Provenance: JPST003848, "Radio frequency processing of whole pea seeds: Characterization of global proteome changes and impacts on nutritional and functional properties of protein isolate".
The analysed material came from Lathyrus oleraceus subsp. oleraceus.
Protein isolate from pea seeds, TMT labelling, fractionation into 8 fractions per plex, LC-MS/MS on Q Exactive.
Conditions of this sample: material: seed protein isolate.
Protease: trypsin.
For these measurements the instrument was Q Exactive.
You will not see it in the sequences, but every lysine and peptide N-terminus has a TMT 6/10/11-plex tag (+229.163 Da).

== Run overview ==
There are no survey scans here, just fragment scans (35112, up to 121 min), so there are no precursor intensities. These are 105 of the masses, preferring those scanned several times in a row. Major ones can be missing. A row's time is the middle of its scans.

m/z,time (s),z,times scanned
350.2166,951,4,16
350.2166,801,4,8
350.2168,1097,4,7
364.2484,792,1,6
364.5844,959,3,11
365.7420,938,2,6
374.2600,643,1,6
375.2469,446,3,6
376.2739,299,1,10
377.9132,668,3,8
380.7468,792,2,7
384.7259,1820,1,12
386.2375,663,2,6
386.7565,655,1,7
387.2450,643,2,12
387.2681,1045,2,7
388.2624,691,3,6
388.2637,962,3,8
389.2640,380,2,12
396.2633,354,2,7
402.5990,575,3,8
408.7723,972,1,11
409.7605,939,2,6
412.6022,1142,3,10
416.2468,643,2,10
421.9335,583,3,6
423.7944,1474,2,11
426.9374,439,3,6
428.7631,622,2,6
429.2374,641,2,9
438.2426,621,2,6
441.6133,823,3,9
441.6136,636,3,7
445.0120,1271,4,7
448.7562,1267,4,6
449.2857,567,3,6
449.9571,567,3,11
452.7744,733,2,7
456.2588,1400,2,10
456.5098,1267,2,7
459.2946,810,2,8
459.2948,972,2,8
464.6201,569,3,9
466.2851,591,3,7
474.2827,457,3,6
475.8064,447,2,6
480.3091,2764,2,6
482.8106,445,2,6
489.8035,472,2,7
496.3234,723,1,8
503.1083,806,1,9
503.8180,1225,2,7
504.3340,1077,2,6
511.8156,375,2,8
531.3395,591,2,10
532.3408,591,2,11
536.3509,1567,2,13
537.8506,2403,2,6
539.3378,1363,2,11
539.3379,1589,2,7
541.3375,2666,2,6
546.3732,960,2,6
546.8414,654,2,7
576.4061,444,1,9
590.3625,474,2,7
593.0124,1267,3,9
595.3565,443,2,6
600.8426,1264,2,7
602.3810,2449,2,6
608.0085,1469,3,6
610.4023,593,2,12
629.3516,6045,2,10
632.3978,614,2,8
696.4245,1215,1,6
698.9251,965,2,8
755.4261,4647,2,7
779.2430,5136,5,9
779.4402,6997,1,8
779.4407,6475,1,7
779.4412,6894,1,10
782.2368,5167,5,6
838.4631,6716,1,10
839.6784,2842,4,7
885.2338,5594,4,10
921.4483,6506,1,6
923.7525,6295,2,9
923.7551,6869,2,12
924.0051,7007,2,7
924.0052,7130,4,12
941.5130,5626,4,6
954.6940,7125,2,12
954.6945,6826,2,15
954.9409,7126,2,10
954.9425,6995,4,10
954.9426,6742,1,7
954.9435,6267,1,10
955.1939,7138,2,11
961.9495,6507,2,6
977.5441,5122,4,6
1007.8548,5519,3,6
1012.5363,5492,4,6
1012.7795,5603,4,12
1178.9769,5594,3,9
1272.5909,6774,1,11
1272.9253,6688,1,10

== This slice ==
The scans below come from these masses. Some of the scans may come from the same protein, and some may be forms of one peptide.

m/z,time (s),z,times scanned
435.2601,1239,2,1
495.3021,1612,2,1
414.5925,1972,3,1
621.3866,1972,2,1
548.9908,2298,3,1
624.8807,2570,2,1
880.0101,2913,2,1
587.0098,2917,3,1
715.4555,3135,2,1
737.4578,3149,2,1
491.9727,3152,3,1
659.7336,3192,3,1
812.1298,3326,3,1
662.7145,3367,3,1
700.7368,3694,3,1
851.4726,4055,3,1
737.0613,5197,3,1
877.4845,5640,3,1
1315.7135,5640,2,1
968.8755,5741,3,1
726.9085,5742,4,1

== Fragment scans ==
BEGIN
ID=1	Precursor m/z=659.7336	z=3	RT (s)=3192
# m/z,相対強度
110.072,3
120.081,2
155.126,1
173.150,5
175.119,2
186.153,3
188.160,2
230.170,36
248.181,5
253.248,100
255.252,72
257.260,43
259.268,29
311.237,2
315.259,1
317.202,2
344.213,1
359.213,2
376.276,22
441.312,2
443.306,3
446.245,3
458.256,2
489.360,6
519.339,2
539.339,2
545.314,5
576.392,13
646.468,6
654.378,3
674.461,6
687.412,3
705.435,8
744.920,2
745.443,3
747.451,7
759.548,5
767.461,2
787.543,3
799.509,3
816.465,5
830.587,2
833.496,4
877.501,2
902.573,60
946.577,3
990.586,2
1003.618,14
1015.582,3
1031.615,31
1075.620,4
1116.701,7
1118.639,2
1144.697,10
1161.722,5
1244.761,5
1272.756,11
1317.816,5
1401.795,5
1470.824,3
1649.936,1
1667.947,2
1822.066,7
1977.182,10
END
Assigned peaks: y1 +K (376.276); y2 +L (489.360); y3 +S (576.392); y4 +E (705.435); y5 +Q (833.496); y6 +L (946.577); y7 +E (1075.620); b1 +S (317.202); b2 +K (674.461); b3 +I (787.543); b4 +D (902.573); b5 +E (1031.615); b6 +L (1144.697); b7 +Q (1272.756); b8 +E (1401.795); b9++ +S (744.920); y4-H2O++ (344.213); y5-NH3 (816.465); b9-H2O (1470.824); a2 (646.468); a3 (759.548); a5 (1003.618); a6 (1116.701); a7 (1244.761); p (1977.182); cleaved tag (230.170)
Best hit: SKIDELQESLK (99%)

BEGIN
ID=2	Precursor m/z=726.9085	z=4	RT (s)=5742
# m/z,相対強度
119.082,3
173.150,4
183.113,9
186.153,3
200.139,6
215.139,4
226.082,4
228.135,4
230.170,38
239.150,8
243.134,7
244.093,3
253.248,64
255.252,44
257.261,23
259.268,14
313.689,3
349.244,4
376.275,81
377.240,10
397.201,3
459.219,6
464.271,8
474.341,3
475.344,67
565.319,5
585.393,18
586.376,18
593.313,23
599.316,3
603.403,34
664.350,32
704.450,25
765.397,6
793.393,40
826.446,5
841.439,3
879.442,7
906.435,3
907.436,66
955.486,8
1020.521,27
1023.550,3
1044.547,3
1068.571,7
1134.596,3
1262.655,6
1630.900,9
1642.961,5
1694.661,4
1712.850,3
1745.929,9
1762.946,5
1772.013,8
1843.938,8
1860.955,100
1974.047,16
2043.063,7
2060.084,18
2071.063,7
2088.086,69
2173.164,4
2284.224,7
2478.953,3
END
Assigned peaks: y1 +K (376.275); y2 +V (475.344); y3 +Q (603.403); y4 +T (704.450); y12 (1642.961); y13 +E (1772.013); b1 +F (377.240); b2 +S (464.271); b3 +E (593.313); b4 +A (664.350); b5 +E (793.393); b6 +N (907.436); b7 +L (1020.521); b9 +LE (1262.655); b12 +IVR (1630.900); b13 +D (1745.929); b14 +D (1860.955); b15 +L (1974.047); b16 +N (2088.086); b16++ (1044.547); y3-H2O (585.393); y3-NH3 (586.376); b14-NH3 (1843.938); b16-NH3 (2071.063); a1 (349.244); a3 (565.319); a5 (765.397); a6 (879.442); a16 (2060.084); NL-CO internal (200.139); LT internal (215.139); EN-H2O internal (226.082); NL internal (228.135); LE internal (243.134); EN internal (244.093); cleaved tag (230.170)
Best hit: FSEAENLLEIVRDDLNLTQVK (99%)

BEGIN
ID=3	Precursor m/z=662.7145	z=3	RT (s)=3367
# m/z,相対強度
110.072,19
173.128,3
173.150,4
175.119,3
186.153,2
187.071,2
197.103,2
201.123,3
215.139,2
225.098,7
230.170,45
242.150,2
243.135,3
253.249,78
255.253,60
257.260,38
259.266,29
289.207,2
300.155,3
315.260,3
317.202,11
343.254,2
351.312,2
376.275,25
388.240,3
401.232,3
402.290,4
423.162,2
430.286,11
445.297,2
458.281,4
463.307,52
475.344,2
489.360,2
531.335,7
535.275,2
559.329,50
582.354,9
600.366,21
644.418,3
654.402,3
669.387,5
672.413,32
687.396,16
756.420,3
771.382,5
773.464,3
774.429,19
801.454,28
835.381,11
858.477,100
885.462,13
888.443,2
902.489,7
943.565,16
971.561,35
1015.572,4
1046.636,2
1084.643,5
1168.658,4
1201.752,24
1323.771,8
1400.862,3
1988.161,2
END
Assigned peaks: y1 +K (376.275); y2 +S (463.307); y3 +H (600.366); y4 +S (687.396); y5 +S (774.429); y6 +Q (902.489); y7 +I (1015.572); b1 +S (317.202); b2 +L (430.286); b3 +E (559.329); b4 +L (672.413); b5 +E (801.454); b6 +G (858.477); b7 +L (971.561); b8 +I (1084.643); y2-H2O (445.297); y3-H2O (582.354); y4-H2O (669.387); y5-H2O (756.420); y6-NH3 (885.462); y9-NH3 (1168.658); b4-H2O (654.402); a1 (289.207); a2 (402.290); a3 (531.335); a4 (644.418); a5 (773.464); a7 (943.565); EG internal (187.071); SH-CO internal (197.103); LE-CO internal (215.139); SH internal (225.098); IQ internal (242.150); LE internal (243.135); LEG internal (300.155); Imm-H (110.072); cleaved tag (230.170)
Best hit: SLELEGLIQSSHSK (99%)

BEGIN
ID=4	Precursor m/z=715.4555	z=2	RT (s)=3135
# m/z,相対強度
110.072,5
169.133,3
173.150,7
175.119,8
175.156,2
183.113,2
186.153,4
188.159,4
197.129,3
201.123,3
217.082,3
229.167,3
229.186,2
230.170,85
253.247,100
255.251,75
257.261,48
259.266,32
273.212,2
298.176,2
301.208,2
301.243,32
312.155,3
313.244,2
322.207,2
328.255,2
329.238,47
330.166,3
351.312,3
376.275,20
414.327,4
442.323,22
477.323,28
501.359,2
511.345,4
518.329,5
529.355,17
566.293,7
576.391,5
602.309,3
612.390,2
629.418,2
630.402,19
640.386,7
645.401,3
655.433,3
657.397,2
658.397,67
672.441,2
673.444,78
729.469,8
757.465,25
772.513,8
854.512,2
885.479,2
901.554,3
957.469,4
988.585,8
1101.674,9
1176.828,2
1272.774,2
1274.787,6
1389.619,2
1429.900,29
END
Assigned peaks: y1 +K (376.275); y2 +T (477.323); y3 +V (576.391); y4 +P (673.444); y5 +V (772.513); y6 +E (901.554); y7 +S (988.585); y8 +I (1101.674); b1 +V (329.238); b2 +I (442.323); b3 +S (529.355); b4 +E (658.397); b5 +V (757.465); b6 +P (854.512); y4-H2O (655.433); b3-H2O (511.345); b4-H2O (640.386); a1 (301.243); a2 (414.327); a3 (501.359); a4 (630.402); a5 (729.469); p (1429.900); VP-CO internal (169.133); IS-H2O internal (183.113); VP internal (197.129); IS internal (201.123); SE internal (217.082); PVT internal (298.176); ISE-H2O internal (312.155); ISE internal (330.166); cleaved tag (230.170)
Best hit: VISEVPVTK (99%)

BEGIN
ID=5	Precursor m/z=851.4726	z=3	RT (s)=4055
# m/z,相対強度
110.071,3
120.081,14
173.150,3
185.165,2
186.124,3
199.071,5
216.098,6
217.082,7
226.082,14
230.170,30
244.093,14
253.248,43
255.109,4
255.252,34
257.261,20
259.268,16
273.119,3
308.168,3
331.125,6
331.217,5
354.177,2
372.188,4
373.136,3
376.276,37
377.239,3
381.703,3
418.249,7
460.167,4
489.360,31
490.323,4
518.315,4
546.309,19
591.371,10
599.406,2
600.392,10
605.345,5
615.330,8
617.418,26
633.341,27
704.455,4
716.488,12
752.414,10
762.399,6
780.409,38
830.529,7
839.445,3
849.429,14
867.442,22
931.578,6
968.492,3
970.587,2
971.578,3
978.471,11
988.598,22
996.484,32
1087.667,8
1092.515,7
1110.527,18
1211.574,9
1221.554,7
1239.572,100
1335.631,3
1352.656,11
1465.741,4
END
Assigned peaks: y1 +K (376.276); y2 +L (489.360); y3 +Q (617.418); y4 +V (716.488); y5 +N (830.529); y6 +T (931.578); y7 +G (988.598); y8 +V (1087.667); b1 +T (331.217); b2 +S (418.249); b3 +Q (546.309); b4 +S (633.341); b5 +F (780.409); b6 +S (867.442); b7 +E (996.484); b8 +N (1110.527); b9 +E (1239.572); b10 +L (1352.656); b11 +L (1465.741); y3-H2O (599.406); y3-NH3 (600.392); y7-H2O (970.587); y7-NH3 (971.578); b4-H2O (615.330); b5-H2O (762.399); b6-H2O (849.429); b7-H2O (978.471); b8-H2O (1092.515); b9-H2O (1221.554); b10-NH3 (1335.631); a3 (518.315); a4 (605.345); a5 (752.414); a6 (839.445); a7 (968.492); a9 (1211.574); SE-H2O internal (199.071); SQ internal (216.098); SE internal (217.082); EN-H2O internal (226.082); EN internal (244.093); GTN-H2O internal (255.109); GTN internal (273.119); SEN internal (331.125); VGTN internal (372.188); ENE internal (373.136); SENE internal (460.167); Imm-F (120.081); cleaved tag (230.170)
Best hit: TSQSFSENELLVGTNVQLK (99%)

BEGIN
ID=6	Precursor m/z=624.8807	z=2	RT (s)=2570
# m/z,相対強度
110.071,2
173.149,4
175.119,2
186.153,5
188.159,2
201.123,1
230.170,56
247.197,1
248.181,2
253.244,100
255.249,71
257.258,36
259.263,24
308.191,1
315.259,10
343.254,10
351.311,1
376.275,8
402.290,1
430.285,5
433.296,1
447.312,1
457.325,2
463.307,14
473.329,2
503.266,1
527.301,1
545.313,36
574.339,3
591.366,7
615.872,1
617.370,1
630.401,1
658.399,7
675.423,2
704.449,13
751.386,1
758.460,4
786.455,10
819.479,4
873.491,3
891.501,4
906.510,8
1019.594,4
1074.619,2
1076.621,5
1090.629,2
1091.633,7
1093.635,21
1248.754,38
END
Assigned peaks: y1 +K (376.275); y2 +S (463.307); y3 +Q (591.366); y4 +L (704.449); y5 +D (819.479); y6 +S (906.510); b1 +L (343.254); b2 +S (430.285); b3 +D (545.313); b4 +L (658.399); b5 +Q (786.455); b6 +S (873.491); y3-NH3 (574.339); b3-H2O (527.301); a1 (315.259); a2 (402.290); a4 (630.401); a5 (758.460); p-H2O++ (615.872); p (1248.754); cleaved tag (230.170)
Best hit: LSDLQSK (99%)

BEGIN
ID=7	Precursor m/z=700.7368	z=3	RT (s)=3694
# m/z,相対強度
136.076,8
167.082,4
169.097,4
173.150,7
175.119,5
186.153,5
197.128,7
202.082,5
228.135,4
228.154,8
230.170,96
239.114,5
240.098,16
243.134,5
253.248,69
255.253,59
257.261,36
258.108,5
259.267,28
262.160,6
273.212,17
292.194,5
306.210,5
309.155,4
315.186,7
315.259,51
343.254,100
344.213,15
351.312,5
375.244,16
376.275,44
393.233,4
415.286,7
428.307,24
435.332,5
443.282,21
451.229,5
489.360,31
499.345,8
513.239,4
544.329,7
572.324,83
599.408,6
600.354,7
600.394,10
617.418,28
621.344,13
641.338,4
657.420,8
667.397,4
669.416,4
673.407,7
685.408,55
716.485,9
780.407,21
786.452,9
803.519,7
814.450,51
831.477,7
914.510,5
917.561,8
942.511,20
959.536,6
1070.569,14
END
Assigned peaks: y1 +K (376.275); y2 +L (489.360); y3 +Q (617.418); y4 +V (716.485); y5 +S (803.519); y6 +N (917.561); b1 +N (344.213); b2 +V (443.282); b3 +E (572.324); b4 +L (685.408); b5 +E (814.450); b6 +Q (942.511); b7 +Q (1070.569); y3-H2O (599.408); y3-NH3 (600.394); b4-H2O (667.397); a2 (415.286); a3 (544.329); a5 (786.452); a6 (914.510); cleaved tag (230.170)
Best hit: NVELEQQLNSVQLK (90%)

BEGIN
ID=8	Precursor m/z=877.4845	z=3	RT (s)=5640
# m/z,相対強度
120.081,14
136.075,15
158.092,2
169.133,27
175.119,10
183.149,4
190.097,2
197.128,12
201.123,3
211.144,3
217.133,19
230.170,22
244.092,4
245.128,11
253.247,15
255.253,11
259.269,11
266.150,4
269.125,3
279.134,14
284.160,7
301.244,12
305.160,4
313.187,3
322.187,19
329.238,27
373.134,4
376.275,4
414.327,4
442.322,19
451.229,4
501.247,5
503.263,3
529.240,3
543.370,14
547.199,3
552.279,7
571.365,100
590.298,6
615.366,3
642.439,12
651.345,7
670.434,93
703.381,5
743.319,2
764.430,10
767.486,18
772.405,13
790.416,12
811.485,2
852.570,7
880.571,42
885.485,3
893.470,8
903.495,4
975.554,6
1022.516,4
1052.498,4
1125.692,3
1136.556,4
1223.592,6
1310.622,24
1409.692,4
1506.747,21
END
Assigned peaks: y1 +R (175.119); y2 +F (322.187); y3 +E (451.229); y4 +T (552.279); y5 +V (651.345); y6 +I (764.430); y7 +E (893.470); y8 +E (1022.516); y9 +N (1136.556); y10 +S (1223.592); y11 +S (1310.622); y12 +V (1409.692); y13 +P (1506.747); b1 +V (329.238); b2 +I (442.322); b3 +E (571.365); b4 +V (670.434); b5 +P (767.486); b6 +L (880.571); y1-NH3 (158.092); y2-NH3 (305.160); a1 (301.244); a2 (414.327); a3 (543.370); a4 (642.439); a6 (852.570); VP-CO internal (169.133); PL-CO internal (183.149); VP internal (197.128); VT internal (201.123); PL internal (211.144); PF-CO internal (217.133); NE internal (244.092); PF internal (245.128); PVS-H2O internal (266.150); PVS internal (284.160); NEE internal (373.134); Imm-F (120.081); cleaved tag (230.170)
Best hit: VIEVPLPFPVSSNEEIVTEFR (99%)

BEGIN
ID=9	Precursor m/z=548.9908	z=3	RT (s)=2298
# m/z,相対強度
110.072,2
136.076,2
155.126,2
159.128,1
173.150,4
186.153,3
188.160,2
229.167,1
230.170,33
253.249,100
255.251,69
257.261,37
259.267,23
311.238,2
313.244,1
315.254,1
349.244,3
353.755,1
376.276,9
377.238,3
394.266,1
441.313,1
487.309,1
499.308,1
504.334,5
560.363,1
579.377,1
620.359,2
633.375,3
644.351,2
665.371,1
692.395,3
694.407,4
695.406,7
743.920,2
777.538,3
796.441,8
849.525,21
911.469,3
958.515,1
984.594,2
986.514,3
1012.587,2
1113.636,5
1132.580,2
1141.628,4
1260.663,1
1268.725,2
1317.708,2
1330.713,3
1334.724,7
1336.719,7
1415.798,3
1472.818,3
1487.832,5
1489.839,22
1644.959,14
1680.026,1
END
Assigned peaks: y1 +K (376.276); y2 +Q (504.334); y3 +E (633.375); y4 +Y (796.441); y5 +D (911.469); y6 +K (1268.725); b1 +F (377.238); b3 +KD (849.525); b4 +Y (1012.587); b5 +E (1141.628); y2-NH3 (487.309); a1 (349.244); a4 (984.594); a5 (1113.636); p (1644.959); Imm-Y (136.076); cleaved tag (230.170)
Best hit: FKDYEQK (90%)

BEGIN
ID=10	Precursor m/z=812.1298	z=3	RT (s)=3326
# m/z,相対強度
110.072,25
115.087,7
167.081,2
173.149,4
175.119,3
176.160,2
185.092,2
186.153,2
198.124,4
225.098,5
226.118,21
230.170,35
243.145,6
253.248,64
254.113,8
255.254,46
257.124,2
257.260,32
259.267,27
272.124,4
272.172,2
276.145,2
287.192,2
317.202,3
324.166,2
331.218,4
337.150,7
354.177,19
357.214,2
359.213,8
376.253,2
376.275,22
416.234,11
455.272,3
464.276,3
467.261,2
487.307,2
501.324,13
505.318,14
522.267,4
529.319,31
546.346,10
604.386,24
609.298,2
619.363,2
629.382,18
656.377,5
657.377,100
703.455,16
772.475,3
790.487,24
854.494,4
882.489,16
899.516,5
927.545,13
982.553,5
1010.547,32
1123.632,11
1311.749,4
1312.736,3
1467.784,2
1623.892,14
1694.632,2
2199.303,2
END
Assigned peaks: y1 +K (376.275); y2 +E (505.318); y3 +V (604.386); y4 +V (703.455); y5 +S (790.487); y6 +H (927.545); y6++ (464.276); y10 (1311.749); y10++ (656.377); b1 +E (359.213); b2 +G (416.234); b3 +L (529.319); b4 +Q (657.377); b6 +PQ (882.489); b7 +Q (1010.547); b8 +I (1123.632); y2-H2O (487.307); y5-H2O (772.475); y6-H2O++ (455.272); a1 (331.218); a3 (501.324); a4 (629.382); a6 (854.494); a7 (982.553); PS-H2O internal (167.081); PS internal (185.092); QP-CO internal (198.124); HS internal (225.098); QP internal (226.118); PSS-H2O internal (254.113); QQ internal (257.124); PSS internal (272.124); HSV internal (324.166); QPQ internal (354.177); LQPQ internal (467.261); PSSIH internal (522.267); PSSIHS internal (609.298); Imm-H (110.072); cleaved tag (230.170)
Best hit: EGLQPQQIPSSIHSVVEK (99%)

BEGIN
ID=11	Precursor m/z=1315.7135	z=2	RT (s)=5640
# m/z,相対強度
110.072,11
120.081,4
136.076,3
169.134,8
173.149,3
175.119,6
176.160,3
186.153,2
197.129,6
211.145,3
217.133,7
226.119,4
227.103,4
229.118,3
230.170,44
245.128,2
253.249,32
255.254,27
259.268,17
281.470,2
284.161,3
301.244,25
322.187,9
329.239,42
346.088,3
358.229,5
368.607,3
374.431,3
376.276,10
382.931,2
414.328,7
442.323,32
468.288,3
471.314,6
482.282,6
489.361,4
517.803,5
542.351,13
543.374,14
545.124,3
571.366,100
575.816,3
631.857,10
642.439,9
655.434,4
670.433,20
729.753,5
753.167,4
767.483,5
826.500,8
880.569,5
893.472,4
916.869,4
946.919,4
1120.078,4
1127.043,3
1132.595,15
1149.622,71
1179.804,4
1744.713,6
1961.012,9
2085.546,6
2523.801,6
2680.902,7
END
The same neutral mass as scan 8, in a different charge state and at about the same time. Shared peaks include scan 8's b2, b3, b4, b5, b6, y1, y2 and y7.
Assigned peaks: y1 +R (175.119); y2 +F (322.187); y7 (893.472); y17 (1961.012); b1 +V (329.239); b2 +I (442.323); b3 +E (571.366); b4 +V (670.433); b5 +P (767.483); b6 +L (880.569); a1 (301.244); a2 (414.328); a3 (543.374); a4 (642.439); PVS internal (284.161); Imm-F (120.081); cleaved tag (230.170)
Best hit: VIEVPLPFPVSSNEEIVTEFR (90%)

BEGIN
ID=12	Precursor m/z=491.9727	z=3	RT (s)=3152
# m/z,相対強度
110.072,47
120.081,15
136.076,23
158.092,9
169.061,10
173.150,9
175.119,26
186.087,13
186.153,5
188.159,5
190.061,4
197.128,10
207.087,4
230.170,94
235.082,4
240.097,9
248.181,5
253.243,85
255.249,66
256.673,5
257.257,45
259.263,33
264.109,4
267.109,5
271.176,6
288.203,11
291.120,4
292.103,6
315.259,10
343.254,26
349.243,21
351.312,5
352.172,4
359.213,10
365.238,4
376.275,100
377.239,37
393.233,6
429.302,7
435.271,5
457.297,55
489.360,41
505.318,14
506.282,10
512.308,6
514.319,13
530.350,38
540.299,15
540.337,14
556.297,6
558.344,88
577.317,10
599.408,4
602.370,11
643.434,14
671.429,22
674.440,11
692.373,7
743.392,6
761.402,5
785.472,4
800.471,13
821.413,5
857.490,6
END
Assigned peaks: y1 +K (376.275); y2 +I (489.360); y4 +GQ (674.440); b1 +L (343.254); b2 +N (457.297); b3 +T (558.344); b4 +L (671.429); b5 +E (800.471); b6 +G (857.490); y3-H2O (599.408); y5-H2O (785.472); b3-H2O (540.337); a1 (315.259); a2 (429.302); a3 (530.350); a4 (643.434); cleaved tag (230.170)
Best hit: LNTLEGQIK (99%)

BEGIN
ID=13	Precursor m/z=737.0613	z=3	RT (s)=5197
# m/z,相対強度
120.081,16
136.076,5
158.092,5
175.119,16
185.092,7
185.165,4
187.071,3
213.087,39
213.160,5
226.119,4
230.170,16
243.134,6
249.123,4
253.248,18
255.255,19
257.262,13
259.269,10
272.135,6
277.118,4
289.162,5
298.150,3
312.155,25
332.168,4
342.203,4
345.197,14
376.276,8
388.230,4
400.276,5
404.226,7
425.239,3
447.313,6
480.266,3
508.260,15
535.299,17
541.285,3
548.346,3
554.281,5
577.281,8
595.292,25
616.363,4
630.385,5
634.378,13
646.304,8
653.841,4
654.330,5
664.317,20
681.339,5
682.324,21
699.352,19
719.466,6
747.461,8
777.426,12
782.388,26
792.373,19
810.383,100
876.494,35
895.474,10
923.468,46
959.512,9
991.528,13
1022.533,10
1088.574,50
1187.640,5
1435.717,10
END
Assigned peaks: y1 +R (175.119); y2 +N (289.162); y3 +V (388.230); y4 +F (535.299); y6 +LE (777.426); y7 +V (876.494); y8 +D (991.528); y9 +P (1088.574); y10 +V (1187.640); b1 +D (345.197); b2 +Y (508.260); b3 +S (595.292); b4 +S (682.324); b5 +Q (810.383); b6 +L (923.468); b7 +V (1022.533); y1-NH3 (158.092); y2-NH3 (272.135); b3-H2O (577.281); b4-H2O (664.317); b5-H2O (792.373); a2 (480.266); a4 (654.330); a5 (782.388); a6 (895.474); PD-CO internal (185.092); LV-CO internal (185.165); PD internal (213.087); LV internal (213.160); LE internal (243.134); EF-CO internal (249.123); EF internal (277.118); VPD internal (312.155); VLE internal (342.203); PDVL internal (425.239); PDVLE internal (554.281); Imm-F (120.081); Imm-Y (136.076); cleaved tag (230.170)
Best hit: DYSSQLVVPDVLEFVNR (99%)

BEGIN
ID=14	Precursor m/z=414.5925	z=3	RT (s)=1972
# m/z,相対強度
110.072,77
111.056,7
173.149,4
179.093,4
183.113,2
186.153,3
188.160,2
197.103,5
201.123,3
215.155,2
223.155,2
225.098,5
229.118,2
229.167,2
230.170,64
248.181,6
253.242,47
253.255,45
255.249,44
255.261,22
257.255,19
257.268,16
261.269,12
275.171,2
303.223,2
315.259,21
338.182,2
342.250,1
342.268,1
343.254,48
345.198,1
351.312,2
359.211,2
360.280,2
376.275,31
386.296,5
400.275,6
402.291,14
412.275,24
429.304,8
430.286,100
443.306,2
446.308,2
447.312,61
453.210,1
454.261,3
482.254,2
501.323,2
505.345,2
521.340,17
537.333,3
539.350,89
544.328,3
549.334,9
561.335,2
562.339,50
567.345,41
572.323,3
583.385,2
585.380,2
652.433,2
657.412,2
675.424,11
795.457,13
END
Assigned peaks: y1 +K (376.275); y2 +A (447.312); y3 +D (562.339); y4 +L (675.424); b1 +I (343.254); b2 +S (430.286); b3 +H (567.345); b5 +LD (795.457); y2-H2O (429.304); y3-H2O (544.328); y4-H2O (657.412); b2-H2O (412.275); b3-H2O (549.334); b3-H2O++ (275.171); a1 (315.259); a2 (402.291); a3 (539.350); SH-CO internal (197.103); LD-CO internal (201.123); SH internal (225.098); LD internal (229.118); SHL internal (338.182); SHLD internal (453.210); Imm-H (110.072); cleaved tag (230.170)
Best hit: ISHLDAK (95%)

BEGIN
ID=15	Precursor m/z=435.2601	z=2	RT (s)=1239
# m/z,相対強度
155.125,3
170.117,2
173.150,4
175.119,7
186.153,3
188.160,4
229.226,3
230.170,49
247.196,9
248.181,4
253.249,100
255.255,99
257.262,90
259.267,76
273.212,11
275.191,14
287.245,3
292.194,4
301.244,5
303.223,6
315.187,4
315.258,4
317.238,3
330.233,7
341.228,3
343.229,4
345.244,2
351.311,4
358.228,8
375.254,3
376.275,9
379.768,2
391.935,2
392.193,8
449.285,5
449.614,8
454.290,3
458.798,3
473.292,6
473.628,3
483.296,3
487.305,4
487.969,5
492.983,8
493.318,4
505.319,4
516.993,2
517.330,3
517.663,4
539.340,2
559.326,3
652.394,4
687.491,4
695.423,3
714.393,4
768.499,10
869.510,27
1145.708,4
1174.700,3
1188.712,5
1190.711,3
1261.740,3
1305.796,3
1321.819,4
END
Assigned peaks: nothing assigned
Best hit: unassigned

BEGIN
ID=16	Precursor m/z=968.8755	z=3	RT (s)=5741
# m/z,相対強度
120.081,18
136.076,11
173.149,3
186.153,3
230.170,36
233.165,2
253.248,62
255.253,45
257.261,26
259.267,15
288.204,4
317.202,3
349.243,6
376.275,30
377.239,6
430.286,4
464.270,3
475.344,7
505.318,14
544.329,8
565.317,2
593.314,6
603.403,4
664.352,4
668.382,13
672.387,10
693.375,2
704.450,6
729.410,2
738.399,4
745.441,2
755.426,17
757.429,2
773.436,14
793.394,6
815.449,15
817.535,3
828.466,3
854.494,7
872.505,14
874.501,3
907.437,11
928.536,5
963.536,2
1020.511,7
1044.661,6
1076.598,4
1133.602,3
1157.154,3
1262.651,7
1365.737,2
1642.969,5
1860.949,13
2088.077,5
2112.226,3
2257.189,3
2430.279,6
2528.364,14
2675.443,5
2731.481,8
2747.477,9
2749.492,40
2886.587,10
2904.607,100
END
Same neutral mass as scan 2, in a different charge state and at about the same time. Recurring here: scan 2's b9, b14, b16, y1, y2, y3, y4 and y12.
Assigned peaks: y1 +K (376.275); y2 +V (475.344); y3 +Q (603.403); y4 +T (704.450); y5 +L (817.535); y7 +LN (1044.661); y12 (1642.969); y16 (2112.226); y20 (2528.364); b1 +F (377.239); b2 +S (464.270); b3 +E (593.314); b4 +A (664.352); b5 +E (793.394); b6 +N (907.437); b7 +L (1020.511); b8 +L (1133.602); b9 +E (1262.651); b14 (1860.949); b16 +LN (2088.077); b19 +LTQ (2430.279); a1 (349.243); a3 (565.317); p (2904.607); Imm-F (120.081); cleaved tag (230.170)
Best hit: FSEAENLLEIVRDDLNLTQVK (99%)

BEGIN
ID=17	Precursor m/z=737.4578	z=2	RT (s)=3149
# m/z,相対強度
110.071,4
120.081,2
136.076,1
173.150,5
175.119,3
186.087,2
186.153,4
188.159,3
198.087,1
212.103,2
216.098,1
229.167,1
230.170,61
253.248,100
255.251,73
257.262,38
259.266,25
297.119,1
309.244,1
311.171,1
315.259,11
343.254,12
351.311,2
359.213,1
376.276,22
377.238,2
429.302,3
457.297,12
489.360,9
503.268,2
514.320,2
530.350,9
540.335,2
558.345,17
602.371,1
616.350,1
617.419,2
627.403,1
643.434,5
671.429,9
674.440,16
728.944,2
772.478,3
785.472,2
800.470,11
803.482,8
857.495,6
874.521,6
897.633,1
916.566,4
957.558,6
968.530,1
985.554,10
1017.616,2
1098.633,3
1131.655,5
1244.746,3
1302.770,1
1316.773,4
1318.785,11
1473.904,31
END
Same neutral mass as scan 12, in a different charge state and at about the same time. Recurring here: scan 12's b2, b3, b4, b5, b6, y1, y2 and y4.
Assigned peaks: y1 +K (376.276); y2 +I (489.360); y3 +Q (617.419); y4 +G (674.440); y5 +E (803.482); y6 +L (916.566); y7 +T (1017.616); y8 +N (1131.655); b1 +L (343.254); b2 +N (457.297); b3 +T (558.345); b4 +L (671.429); b5 +E (800.470); b6 +G (857.495); b7 +Q (985.554); b8 +I (1098.633); y5-H2O (785.472); b3-H2O (540.335); b7-NH3 (968.530); a1 (315.259); a2 (429.302); a3 (530.350); a4 (643.434); a5 (772.478); a7 (957.558); p-NH3++ (728.944); p (1473.904); cleaved tag (230.170)
Best hit: LNTLEGQIK (99%)

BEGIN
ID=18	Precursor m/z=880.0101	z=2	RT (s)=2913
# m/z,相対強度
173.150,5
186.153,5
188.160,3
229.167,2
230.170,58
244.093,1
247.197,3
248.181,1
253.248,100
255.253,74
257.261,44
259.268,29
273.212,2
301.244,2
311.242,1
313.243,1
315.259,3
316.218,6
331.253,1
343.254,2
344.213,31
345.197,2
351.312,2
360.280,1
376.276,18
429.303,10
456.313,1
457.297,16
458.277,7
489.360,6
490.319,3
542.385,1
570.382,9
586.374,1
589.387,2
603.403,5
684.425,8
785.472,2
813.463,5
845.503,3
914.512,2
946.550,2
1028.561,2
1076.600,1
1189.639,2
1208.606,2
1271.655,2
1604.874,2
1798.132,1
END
Assigned peaks: y1 +K (376.276); y2 +L (489.360); y3 +N (603.403); y5 +NQ (845.503); y6 +T (946.550); y8 +NE (1189.639); b1 +N (344.213); b2 +L (457.297); b3 +L (570.382); b4 +N (684.425); b5 +E (813.463); b6 +T (914.512); b7 +N (1028.561); y3-NH3 (586.374); a1 (316.218); a2 (429.303); a3 (542.385); a5 (785.472); cleaved tag (230.170)
Best hit: NLLNETNQNLK (99%)

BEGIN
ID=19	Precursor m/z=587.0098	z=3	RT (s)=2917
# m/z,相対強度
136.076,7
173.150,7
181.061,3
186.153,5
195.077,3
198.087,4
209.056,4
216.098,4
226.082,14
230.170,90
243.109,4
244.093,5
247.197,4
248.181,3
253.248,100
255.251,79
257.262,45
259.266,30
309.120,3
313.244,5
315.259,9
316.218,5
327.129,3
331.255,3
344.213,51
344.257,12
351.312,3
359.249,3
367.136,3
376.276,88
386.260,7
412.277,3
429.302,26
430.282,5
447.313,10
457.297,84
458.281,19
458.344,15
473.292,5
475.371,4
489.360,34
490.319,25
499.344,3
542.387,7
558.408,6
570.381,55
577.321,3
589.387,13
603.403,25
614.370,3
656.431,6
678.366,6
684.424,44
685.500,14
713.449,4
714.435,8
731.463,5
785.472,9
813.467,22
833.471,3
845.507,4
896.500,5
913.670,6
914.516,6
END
Same neutral mass as scan 18, at another charge and at about the same time. Recurring here: scan 18's b3, b4, b5, b6, y1, y2, y3 and y5.
Assigned peaks: y1 +K (376.276); y2 +L (489.360); y3 +N (603.403); y4 +Q (731.463); y5 +N (845.507); b1 +N (344.213); b2 +L (457.297); b3 +L (570.381); b4 +N (684.424); b5 +E (813.467); b6 +T (914.516); y1-NH3 (359.249); y4-H2O (713.449); y4-NH3 (714.435); b6-H2O (896.500); a1 (316.218); a2 (429.302); a3 (542.387); a4 (656.431); a5 (785.472); TN-H2O internal (198.087); TN internal (216.098); NE-H2O internal (226.082); NQ internal (243.109); NE internal (244.093); cleaved tag (230.170)
Best hit: NLLNETNQNLK (99%)

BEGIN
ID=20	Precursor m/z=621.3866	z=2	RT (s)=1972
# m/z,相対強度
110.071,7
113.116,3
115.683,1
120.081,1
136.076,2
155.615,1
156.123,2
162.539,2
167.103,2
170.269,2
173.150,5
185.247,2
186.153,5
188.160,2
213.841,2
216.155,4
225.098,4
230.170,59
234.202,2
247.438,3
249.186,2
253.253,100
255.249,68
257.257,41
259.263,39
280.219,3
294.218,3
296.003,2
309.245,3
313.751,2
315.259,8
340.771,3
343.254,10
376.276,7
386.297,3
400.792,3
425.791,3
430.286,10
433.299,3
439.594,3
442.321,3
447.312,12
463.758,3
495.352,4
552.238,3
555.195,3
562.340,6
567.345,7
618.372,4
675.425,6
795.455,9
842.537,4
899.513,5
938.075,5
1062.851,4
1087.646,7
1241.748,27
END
Same neutral mass as scan 14, at another charge and at about the same time. Recurring here: that scan's b1, b2, b3, b5, y1, y2, y3 and y4.
Assigned peaks: y1 +K (376.276); y2 +A (447.312); y3 +D (562.340); y4 +L (675.425); y6 +SH (899.513); b1 +I (343.254); b2 +S (430.286); b3 +H (567.345); b5 +LD (795.455); a1 (315.259); Imm-H (110.071); cleaved tag (230.170)
Best hit: ISHLDAK (90%)

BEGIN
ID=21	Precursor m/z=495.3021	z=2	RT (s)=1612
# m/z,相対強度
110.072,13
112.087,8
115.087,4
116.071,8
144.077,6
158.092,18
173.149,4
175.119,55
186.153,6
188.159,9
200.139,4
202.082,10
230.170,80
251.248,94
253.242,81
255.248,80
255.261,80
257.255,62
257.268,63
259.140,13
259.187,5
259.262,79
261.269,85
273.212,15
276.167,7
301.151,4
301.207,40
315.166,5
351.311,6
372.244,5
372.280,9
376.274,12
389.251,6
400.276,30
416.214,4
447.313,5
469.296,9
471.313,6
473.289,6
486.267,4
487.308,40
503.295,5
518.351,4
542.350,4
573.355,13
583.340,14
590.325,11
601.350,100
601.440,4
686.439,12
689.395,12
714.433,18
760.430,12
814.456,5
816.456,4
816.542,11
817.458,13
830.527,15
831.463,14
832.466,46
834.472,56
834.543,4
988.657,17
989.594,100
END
Assigned peaks: y1 +R (175.119); y2 +T (276.167); y3 +L (389.251); y4 +N (503.295); y5 +S (590.325); y6 +V (689.395); b1 +A (301.207); b2 +V (400.276); b3 +S (487.308); b4 +N (601.350); b5 +L (714.433); y1-NH3 (158.092); y2-NH3 (259.140); y4-NH3 (486.267); b3-H2O (469.296); b4-H2O (583.340); a1 (273.212); a2 (372.280); a4 (573.355); a5 (686.439); p (989.594); VSN internal (301.151); SNL internal (315.166); SNLT internal (416.214); Imm-R-NH3 (112.087); cleaved tag (230.170)
Best hit: AVSNLTR (99%)

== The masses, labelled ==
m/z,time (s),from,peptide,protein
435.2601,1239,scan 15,unknown,-
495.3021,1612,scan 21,AVSNLTR,LPD
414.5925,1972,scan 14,ISHLDAK,Uncharacterized protein (A0A9D4VSV0)
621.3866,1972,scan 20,ISHLDAK,Uncharacterized protein (A0A9D4VSV0)
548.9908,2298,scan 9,FKDYEQK,Uncharacterized protein (A0A9D4VSV0)
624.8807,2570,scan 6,LSDLQSK,Uncharacterized protein (A0A9D4VSV0)
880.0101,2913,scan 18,NLLNETNQNLK,Uncharacterized protein (A0A9D4VSV0)
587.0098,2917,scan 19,NLLNETNQNLK,Uncharacterized protein (A0A9D4VSV0)
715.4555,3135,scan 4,VISEVPVTK,Uncharacterized protein (A0A9D4VSV0)
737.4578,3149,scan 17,LNTLEGQIK,Uncharacterized protein (A0A9D4VSV0)
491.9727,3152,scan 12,LNTLEGQIK,Uncharacterized protein (A0A9D4VSV0)
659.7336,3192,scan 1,SKIDELQESLK,Uncharacterized protein (A0A9D4VSV0)
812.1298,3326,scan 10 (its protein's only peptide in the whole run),EGLQPQQIPSSIHSVVEK,Importin subunit alpha (A0A9D5A8N7) (rests on one peptide)
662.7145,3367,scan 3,SLELEGLIQSSHSK,Uncharacterized protein (A0A9D4VSV0)
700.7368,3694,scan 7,NVELEQQLNSVQLK,Uncharacterized protein (A0A9D4VSV0)
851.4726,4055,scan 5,TSQSFSENELLVGTNVQLK,Uncharacterized protein (A0A9D4VSV0)
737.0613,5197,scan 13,DYSSQLVVPDVLEFVNR,L-cysteine desulfhydrase (A0A9D4XTW1)
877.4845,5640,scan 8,VIEVPLPFPVSSNEEIVTEFR,L-cysteine desulfhydrase (A0A9D4XTW1)
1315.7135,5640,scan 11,VIEVPLPFPVSSNEEIVTEFR,L-cysteine desulfhydrase (A0A9D4XTW1)
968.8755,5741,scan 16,FSEAENLLEIVRDDLNLTQVK,Uncharacterized protein (A0A9D4VSV0)
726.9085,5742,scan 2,FSEAENLLEIVRDDLNLTQVK,Uncharacterized protein (A0A9D4VSV0)

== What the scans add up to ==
- Scans 1, 2, 3, 4, 5, 6, 7, 9, 12, 14, 16, 17, 18, 19 and 20: 11 peptides of Uncharacterized protein (KIW84_074098, A0A9D4VSV0). These scans cover residues 7-15, 506-519, 534-540, 604-617, 723-743, 874-903, 972-980, 1049-1055, 1103-1113 and 1194-1200 of its 1360 residues.
- Scans 8, 11 and 13: 2 peptides of L-cysteine desulfhydrase (KIW84_030719, A0A9D4XTW1). These scans cover residues 167-187 and 312-328 of its 455 residues.